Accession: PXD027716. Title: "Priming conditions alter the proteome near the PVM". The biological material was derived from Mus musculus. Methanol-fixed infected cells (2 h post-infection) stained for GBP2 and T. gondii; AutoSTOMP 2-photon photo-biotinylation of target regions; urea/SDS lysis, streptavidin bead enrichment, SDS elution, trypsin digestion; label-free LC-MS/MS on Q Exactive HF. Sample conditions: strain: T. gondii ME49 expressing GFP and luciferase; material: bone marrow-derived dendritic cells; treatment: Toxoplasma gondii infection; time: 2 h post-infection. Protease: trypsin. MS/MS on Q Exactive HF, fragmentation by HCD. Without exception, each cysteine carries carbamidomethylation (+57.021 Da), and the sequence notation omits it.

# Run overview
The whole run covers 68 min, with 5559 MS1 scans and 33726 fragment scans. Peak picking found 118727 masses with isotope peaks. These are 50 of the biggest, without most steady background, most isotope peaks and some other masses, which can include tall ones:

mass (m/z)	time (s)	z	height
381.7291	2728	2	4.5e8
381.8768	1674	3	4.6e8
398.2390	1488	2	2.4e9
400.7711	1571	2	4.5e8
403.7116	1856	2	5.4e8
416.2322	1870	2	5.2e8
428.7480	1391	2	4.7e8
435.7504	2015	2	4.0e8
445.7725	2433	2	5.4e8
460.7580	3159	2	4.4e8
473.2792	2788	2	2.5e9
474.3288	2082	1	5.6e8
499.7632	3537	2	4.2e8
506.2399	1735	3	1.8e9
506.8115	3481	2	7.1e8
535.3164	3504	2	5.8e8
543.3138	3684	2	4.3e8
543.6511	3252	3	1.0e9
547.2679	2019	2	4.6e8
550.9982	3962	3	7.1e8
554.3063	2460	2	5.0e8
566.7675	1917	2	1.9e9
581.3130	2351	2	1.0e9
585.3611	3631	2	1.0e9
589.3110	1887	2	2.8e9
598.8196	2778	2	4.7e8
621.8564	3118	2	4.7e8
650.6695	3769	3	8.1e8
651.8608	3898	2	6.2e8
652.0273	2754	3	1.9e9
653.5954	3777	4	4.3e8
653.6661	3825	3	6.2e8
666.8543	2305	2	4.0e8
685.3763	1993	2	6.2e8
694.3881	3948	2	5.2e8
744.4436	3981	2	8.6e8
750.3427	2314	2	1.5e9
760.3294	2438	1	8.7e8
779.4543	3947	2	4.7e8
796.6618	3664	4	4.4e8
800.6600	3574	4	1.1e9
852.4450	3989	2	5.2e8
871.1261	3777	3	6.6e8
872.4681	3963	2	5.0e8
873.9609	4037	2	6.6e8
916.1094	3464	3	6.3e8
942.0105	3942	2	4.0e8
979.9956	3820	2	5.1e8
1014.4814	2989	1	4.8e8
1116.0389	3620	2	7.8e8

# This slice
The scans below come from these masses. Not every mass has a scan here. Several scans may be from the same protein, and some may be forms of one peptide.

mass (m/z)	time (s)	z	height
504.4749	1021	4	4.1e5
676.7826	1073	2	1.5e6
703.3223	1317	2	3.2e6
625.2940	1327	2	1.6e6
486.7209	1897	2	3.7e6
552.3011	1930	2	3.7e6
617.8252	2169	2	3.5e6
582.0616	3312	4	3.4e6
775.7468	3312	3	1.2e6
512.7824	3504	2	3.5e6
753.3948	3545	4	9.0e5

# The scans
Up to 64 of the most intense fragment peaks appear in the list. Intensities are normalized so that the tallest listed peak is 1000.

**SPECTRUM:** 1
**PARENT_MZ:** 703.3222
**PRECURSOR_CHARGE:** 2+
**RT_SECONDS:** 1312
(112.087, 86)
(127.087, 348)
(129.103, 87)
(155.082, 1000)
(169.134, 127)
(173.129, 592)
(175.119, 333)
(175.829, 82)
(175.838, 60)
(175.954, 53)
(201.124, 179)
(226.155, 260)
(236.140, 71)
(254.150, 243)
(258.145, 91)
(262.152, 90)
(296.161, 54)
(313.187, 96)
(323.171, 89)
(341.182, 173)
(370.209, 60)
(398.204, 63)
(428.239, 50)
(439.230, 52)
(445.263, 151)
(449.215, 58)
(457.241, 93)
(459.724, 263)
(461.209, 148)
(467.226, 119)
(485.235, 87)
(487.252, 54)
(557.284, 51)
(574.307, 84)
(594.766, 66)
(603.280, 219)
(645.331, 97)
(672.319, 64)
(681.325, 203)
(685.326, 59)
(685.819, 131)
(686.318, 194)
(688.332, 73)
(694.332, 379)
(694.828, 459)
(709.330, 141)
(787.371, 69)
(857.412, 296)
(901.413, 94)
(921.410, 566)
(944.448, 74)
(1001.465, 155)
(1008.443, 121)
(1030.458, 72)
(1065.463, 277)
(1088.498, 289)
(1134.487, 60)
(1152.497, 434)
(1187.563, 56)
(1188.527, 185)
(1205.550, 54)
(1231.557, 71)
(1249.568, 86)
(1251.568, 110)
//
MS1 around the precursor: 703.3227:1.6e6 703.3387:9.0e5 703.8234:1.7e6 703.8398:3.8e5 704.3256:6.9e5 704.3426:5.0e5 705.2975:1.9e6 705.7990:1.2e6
Top hit: GPVSGSPDSM[Oxidation]NVSR
Assignment confidence: 99%
Annotated peaks: 175.119 is y(1), 262.152 is y(2), 709.330 is y(6), 921.410 is y(8), 461.209 is y(8)^2, 1008.443 is y(9), 1065.463 is y(10), 1152.497 is y(11), 1251.568 is y(12), 155.082 is b(2), 254.150 is b(3), 341.182 is b(4), 398.204 is b(5), 485.235 is b(6), 645.331 is y(6)-64, 857.412 is y(8)-64, 944.448 is y(9)-64, 1001.465 is y(10)-64, 1088.498 is y(11)-64, 1134.487 is y(11)-18, 1187.563 is y(12)-64, 236.140 is b(3)-18, 323.171 is b(4)-18, 467.226 is b(6)-18, 127.087 is a(2), 226.155 is a(3), 313.187 is a(4), 370.209 is a(5), 457.241 is a(6), 112.087 is imm. R-17

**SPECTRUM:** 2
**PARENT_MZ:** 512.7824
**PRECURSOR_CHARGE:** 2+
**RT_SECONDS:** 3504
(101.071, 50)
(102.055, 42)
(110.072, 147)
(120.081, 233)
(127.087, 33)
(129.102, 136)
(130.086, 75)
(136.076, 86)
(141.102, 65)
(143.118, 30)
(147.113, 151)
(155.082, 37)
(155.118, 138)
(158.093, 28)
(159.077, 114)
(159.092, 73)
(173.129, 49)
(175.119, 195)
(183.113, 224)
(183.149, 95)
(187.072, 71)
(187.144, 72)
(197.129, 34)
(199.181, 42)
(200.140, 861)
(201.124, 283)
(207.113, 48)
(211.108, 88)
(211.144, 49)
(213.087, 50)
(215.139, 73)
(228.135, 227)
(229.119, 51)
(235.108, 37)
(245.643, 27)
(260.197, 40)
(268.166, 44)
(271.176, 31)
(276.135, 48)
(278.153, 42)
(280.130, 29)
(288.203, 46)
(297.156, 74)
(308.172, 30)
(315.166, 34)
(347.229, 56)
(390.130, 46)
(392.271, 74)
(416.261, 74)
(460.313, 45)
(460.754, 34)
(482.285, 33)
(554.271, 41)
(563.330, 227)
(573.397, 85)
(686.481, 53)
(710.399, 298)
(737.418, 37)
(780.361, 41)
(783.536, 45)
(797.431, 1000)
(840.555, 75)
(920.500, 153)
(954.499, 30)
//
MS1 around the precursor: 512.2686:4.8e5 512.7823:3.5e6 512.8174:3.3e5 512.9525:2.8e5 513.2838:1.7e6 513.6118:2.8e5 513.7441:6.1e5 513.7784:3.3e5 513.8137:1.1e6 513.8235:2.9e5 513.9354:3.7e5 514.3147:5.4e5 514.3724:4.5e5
Top hit: NLSFFQLR
Assignment confidence: 99%
Annotated peaks: 175.119 is y(1), 288.203 is y(2), 416.261 is y(3), 563.330 is y(4), 710.399 is y(5), 797.431 is y(6), 228.135 is b(2), 315.166 is b(3), 158.093 is y(1)-17, 271.176 is y(2)-17, 211.108 is b(2)-17, 297.156 is b(3)-18, 200.140 is a(2), 173.129 is internal LS-28, 183.113 is internal LS-18, 201.124 is internal LS, 207.113 is internal SF-28, 235.108 is internal SF, 276.135 is internal FQ, 101.071 is imm. Q, 120.081 is imm. F

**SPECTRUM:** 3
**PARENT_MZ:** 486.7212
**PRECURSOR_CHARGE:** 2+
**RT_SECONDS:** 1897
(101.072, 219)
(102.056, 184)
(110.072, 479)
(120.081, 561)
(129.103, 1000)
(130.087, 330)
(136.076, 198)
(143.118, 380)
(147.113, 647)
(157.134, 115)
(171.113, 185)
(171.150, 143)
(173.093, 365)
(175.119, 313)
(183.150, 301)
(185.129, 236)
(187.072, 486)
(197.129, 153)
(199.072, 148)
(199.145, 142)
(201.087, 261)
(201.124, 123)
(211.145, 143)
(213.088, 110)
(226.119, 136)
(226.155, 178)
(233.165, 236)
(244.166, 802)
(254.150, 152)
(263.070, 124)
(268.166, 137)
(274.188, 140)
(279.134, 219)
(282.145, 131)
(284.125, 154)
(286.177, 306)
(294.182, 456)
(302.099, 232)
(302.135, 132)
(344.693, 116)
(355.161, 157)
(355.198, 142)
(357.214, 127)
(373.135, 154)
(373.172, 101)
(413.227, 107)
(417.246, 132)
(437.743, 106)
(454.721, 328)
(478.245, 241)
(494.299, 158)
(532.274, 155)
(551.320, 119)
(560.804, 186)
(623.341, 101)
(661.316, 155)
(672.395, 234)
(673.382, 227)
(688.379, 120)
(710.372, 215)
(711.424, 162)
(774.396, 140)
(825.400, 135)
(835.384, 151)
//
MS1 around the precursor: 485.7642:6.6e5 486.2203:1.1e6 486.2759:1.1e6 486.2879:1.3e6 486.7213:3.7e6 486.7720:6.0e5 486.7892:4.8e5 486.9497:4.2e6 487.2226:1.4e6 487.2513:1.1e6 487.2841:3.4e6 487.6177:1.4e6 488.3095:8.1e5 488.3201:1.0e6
Top hit: M[Oxidation]DSESLFK
Assignment confidence: 99%
Annotated peaks: 147.113 is y(1), 294.182 is y(2), 494.299 is y(4), 623.341 is y(5), 710.372 is y(6), 825.400 is y(7), 263.070 is b(2), 129.103 is y(1)-18, 130.087 is y(1)-17, 199.072 is b(2)-64, 454.721 is precursor-64^2, 102.056 is imm. E, 120.081 is imm. F

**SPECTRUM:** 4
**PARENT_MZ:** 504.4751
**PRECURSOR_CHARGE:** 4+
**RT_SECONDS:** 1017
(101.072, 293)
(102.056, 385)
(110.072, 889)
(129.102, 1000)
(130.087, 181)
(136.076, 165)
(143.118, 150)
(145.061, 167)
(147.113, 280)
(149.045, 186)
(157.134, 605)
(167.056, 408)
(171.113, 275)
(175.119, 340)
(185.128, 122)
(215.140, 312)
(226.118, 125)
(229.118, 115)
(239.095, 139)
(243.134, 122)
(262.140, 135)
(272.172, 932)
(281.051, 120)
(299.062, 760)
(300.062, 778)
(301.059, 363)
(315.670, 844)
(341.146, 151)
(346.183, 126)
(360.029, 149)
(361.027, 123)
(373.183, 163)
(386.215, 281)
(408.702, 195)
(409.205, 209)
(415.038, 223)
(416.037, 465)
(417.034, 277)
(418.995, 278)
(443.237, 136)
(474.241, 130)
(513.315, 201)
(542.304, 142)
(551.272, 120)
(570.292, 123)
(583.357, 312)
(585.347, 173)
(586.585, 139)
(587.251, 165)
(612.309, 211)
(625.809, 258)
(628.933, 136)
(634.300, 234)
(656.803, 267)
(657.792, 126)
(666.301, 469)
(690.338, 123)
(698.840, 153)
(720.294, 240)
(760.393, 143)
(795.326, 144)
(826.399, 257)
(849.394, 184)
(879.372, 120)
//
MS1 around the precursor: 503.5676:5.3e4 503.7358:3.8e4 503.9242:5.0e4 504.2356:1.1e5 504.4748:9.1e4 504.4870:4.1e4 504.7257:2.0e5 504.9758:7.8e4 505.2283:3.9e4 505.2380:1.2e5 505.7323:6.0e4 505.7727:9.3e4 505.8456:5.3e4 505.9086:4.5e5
Top hit: LGSPAHEACNEDNTEKDK
Assignment confidence: 90%
Annotated peaks: 147.113 is y(1), 262.140 is y(2), 849.394 is y(7), 795.326 is y(13)^2, 879.372 is y(15)^2, 586.585 is y(15)^3, 171.113 is b(2), 129.102 is y(1)-18, 130.087 is y(1)-17, 373.183 is b(8)-18^2, 143.118 is a(2), 102.056 is imm. E, 110.072 is imm. H

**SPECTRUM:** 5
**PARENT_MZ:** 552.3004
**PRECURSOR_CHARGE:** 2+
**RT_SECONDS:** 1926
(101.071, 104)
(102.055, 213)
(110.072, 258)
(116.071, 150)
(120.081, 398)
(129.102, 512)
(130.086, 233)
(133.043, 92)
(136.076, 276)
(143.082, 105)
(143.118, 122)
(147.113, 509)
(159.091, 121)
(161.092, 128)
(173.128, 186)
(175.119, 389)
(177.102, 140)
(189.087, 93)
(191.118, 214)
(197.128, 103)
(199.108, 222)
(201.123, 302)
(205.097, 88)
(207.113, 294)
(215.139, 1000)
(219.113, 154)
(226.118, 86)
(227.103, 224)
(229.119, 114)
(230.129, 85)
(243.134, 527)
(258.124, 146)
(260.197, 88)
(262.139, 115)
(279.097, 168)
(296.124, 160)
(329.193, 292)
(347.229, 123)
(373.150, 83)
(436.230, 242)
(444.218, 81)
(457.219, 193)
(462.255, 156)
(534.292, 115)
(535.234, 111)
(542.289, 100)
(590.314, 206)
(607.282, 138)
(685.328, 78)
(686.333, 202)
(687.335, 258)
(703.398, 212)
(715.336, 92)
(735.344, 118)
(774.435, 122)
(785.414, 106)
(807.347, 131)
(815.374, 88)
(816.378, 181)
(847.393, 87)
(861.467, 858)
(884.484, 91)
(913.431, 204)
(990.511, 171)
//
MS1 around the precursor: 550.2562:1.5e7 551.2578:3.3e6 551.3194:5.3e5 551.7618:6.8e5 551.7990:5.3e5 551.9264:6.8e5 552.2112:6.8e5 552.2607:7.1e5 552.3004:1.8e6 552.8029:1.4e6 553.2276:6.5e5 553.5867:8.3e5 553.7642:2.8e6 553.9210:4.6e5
Top hit: LESALQDTVK
Assignment confidence: 99%
Annotated peaks: 147.113 is y(1), 347.229 is y(3), 462.255 is y(4), 590.314 is y(5), 703.398 is y(6), 774.435 is y(7), 861.467 is y(8), 990.511 is y(9), 243.134 is b(2), 129.102 is y(1)-18, 130.086 is y(1)-17, 215.139 is a(2), 101.071 is imm. Q, 102.055 is imm. E

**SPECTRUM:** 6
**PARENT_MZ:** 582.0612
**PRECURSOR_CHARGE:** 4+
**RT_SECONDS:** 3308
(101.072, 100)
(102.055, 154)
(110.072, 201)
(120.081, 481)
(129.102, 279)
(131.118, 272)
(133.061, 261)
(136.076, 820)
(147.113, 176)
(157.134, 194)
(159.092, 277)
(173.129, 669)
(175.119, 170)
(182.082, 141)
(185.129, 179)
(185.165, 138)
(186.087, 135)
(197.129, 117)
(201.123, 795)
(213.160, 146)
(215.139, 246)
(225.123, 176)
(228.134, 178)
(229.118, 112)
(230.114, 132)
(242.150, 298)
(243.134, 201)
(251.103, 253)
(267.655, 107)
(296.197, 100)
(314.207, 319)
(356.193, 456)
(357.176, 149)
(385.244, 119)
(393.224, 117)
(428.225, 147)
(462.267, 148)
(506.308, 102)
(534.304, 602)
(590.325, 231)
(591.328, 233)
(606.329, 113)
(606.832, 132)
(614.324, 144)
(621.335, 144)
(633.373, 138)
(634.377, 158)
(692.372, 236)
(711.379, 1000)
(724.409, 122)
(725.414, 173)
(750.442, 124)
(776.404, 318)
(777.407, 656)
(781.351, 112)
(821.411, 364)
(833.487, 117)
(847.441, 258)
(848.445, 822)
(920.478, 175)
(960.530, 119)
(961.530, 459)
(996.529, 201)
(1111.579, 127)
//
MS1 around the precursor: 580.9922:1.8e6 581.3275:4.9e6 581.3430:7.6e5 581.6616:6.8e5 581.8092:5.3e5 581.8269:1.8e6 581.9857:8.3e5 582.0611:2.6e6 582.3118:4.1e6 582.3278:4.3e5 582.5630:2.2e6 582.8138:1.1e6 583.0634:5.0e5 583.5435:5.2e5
Top hit: LQDYPSLSHIVVYVPSVHGSK
Assignment confidence: 90%
Annotated peaks: 147.113 is y(1), 428.225 is y(4), 614.324 is y(6), 711.379 is y(7), 356.193 is y(7)^2, 242.150 is b(2), 357.176 is b(3), 129.102 is y(1)-18, 225.123 is b(2)-17, 101.072 is imm. Q, 110.072 is imm. H, 136.076 is imm. Y
Probably mixed in: SLLAWQSLSR (2+), giving 175.119 is y(1), 201.123 is b(2), 314.207 is b(3), 385.244 is b(4), 462.267 is y(4), 590.325 is y(5), 776.404 is y(6), 847.441 is y(7), 960.530 is y(8)

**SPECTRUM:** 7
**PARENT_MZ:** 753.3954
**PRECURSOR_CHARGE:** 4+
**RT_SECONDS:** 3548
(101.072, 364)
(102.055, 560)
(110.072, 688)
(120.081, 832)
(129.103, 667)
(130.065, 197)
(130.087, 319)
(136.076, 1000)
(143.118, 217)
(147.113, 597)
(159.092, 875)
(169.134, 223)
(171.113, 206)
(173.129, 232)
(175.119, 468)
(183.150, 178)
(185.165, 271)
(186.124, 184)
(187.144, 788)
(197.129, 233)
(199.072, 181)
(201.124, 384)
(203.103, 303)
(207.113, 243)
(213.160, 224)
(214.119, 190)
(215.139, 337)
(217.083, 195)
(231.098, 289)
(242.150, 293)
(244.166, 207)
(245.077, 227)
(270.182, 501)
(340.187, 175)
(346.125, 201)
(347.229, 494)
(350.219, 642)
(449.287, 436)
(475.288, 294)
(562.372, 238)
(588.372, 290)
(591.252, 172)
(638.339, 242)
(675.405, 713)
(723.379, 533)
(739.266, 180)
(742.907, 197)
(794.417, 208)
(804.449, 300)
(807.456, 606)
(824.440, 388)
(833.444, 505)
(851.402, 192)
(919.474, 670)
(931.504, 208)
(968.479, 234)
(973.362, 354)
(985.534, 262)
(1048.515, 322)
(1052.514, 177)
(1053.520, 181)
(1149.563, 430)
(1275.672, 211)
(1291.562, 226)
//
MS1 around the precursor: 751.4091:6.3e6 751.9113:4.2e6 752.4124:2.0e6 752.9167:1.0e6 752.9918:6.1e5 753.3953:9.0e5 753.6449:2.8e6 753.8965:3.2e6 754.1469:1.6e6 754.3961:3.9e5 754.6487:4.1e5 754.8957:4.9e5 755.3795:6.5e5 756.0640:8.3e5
Top hit: LVHVLNMVTGTVHTYPVTEDESLQSLK
Assignment confidence: 99%
Annotated peaks: 147.113 is y(1), 347.229 is y(3), 475.288 is y(4), 588.372 is y(5), 675.405 is y(6), 804.449 is y(7), 919.474 is y(8), 1048.515 is y(9), 1149.563 is y(10), 213.160 is b(2), 350.219 is b(3), 449.287 is b(4), 562.372 is b(5), 807.456 is b(7), 833.444 is b(15)^2, 931.504 is b(17)^2, 129.103 is y(1)-18, 130.087 is y(1)-17, 742.907 is b(14)-18^2, 824.440 is b(15)-18^2, 185.165 is a(2), 169.134 is internal PV-28, 173.129 is internal VT-28, 197.129 is internal PV, 199.072 is internal ES-18, 201.124 is internal VT, 203.103 is internal TE-28, 217.083 is internal ES, 231.098 is internal TE, 242.150 is internal LQ, 245.077 is internal ED, 346.125 is internal TED, 101.072 is imm. Q, 102.055 is imm. E, 110.072 is imm. H, 136.076 is imm. Y

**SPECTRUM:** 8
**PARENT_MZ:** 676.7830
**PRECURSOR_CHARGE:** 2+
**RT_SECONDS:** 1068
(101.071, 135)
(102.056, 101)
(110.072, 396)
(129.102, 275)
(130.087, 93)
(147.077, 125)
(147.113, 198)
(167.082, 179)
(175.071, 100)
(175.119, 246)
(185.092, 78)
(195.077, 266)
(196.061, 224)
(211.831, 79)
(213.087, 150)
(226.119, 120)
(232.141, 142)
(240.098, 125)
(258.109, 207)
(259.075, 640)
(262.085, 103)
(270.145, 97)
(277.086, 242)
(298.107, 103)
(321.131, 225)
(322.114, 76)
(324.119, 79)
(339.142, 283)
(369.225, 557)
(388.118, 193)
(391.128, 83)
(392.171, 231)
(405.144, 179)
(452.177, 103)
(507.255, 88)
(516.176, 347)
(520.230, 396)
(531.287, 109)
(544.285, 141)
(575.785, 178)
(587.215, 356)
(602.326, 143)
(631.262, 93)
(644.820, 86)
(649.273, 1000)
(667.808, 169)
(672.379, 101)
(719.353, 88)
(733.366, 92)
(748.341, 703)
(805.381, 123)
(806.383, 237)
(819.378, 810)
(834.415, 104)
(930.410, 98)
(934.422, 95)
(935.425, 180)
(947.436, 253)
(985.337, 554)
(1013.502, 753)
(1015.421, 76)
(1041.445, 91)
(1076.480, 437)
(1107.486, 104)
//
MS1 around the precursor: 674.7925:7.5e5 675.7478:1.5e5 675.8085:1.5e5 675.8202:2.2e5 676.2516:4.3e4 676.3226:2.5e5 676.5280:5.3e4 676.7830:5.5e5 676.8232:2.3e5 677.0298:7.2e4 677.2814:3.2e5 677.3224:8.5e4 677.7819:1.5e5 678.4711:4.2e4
Top hit: EM[Oxidation]EQAVEQCGR
Assignment confidence: 99%
Annotated peaks: 175.119 is y(1), 232.141 is y(2), 392.171 is y(3), 520.230 is y(4), 649.273 is y(5), 748.341 is y(6), 819.378 is y(7), 947.436 is y(8), 1076.480 is y(9), 277.086 is b(2), 631.262 is y(5)-18, 930.410 is y(8)-17, 213.087 is b(2)-64, 259.075 is b(2)-18, 388.118 is b(3)-18, 516.176 is b(4)-18, 587.215 is b(5)-18, 102.056 is a(1), 240.098 is internal EQ-18, 258.109 is internal EQ, 405.144 is internal M[Oxidation]EQ, 101.071 is imm. Q
Probably mixed in: EM[Oxidation]DQTMAANAQK (2+), giving 147.113 is y(1), 531.287 is y(5), 602.326 is y(6), 733.366 is y(7), 834.415 is y(8)

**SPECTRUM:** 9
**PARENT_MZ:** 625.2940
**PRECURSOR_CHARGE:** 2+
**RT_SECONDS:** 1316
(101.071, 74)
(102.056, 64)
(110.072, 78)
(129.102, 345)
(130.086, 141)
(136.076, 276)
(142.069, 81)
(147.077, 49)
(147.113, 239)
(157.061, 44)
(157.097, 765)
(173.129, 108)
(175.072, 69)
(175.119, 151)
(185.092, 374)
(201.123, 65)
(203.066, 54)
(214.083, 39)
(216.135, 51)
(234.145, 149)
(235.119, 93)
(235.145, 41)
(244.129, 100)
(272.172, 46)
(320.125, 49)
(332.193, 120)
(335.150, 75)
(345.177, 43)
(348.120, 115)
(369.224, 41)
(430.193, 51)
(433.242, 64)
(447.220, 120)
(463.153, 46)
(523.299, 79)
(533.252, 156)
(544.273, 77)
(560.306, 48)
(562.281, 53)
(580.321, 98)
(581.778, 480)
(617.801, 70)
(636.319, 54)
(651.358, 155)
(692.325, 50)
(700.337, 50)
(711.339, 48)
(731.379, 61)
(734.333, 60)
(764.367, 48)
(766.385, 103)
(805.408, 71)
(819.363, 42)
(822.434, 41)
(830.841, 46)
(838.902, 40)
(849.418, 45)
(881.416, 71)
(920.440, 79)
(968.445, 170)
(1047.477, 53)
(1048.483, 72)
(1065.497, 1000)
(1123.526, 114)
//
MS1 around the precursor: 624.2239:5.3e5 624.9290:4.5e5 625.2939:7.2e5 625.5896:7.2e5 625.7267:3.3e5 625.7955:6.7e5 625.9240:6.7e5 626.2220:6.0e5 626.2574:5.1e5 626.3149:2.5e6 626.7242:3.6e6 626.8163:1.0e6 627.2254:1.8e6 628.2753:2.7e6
Top hit: SPPSDDAGPGPPR
Assignment confidence: 99%
Annotated peaks: 175.119 is y(1), 272.172 is y(2), 369.224 is y(3), 523.299 is y(5), 580.321 is y(6), 651.358 is y(7), 766.385 is y(8), 881.416 is y(9), 968.445 is y(10), 1065.497 is y(11), 533.252 is y(11)^2, 581.778 is y(12)^2, 185.092 is b(2), 1047.477 is y(11)-18, 157.097 is a(2), 175.072 is internal SD-28, 203.066 is internal SD

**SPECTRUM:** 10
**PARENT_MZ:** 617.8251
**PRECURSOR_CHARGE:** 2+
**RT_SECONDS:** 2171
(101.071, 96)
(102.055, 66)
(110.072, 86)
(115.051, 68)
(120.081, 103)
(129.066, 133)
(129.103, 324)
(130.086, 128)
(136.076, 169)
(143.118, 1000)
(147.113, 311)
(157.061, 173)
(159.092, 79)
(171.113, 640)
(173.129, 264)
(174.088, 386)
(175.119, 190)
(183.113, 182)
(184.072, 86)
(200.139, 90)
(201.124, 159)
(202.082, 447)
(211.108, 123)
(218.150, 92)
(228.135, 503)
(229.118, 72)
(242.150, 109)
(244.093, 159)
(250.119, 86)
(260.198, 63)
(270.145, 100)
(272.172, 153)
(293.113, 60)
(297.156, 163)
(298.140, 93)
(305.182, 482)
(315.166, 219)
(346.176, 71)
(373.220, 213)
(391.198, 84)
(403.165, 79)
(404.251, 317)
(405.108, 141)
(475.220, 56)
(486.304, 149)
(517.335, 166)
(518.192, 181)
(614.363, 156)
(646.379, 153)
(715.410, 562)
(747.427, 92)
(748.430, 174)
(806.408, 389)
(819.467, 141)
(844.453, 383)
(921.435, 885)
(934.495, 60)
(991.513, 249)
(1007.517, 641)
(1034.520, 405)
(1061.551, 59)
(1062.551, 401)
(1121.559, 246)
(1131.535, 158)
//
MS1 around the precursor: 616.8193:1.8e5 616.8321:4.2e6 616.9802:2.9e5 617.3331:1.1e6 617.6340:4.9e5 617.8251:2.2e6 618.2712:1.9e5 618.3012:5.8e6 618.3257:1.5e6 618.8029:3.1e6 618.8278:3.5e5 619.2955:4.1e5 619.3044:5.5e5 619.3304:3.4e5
Top hit: INYETQITPR
Assignment confidence: 99%
Annotated peaks: 175.119 is y(1), 272.172 is y(2), 373.220 is y(3), 486.304 is y(4), 614.363 is y(5), 715.410 is y(6), 844.453 is y(7), 1007.517 is y(8), 1121.559 is y(9), 228.135 is b(2), 391.198 is b(3), 211.108 is b(2)-17, 200.139 is a(2), 101.071 is imm. Q, 102.055 is imm. E, 136.076 is imm. Y

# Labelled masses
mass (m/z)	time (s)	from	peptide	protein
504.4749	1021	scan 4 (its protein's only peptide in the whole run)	LGSPAHEACNEDNTEKDK	Mdfic (rests on one peptide)
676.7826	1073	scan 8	EM[Oxidation]EQAVEQCGR	Ikbkb
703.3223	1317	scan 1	GPVSGSPDSM[Oxidation]NVSR	Ikbkb
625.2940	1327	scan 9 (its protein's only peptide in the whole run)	SPPSDDAGPGPPR	Mfsd12 (rests on one peptide)
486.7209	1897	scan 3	M[Oxidation]DSESLFK	Gmppa
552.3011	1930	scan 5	LESALQDTVK	Ikbkb
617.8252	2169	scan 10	INYETQITPR	Ikbkb
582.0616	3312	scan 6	LQDYPSLSHIVVYVPSVHGSK	Pgap1
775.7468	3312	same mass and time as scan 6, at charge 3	LQDYPSLSHIVVYVPSVHGSK	Pgap1
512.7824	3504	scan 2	NLSFFQLR	Ikbkb
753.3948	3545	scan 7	LVHVLNMVTGTVHTYPVTEDESLQSLK	Ikbkb

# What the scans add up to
- Scans 1, 2, 5, 7, 8 and 10: 6 peptides of Inhibitor of nuclear factor kappa-B kinase subunit beta (Ikbkb, O88351). These scans cover residues 311-337, 395-404, 420-427, 516-526, 667-680 and 719-728 of its 757 residues.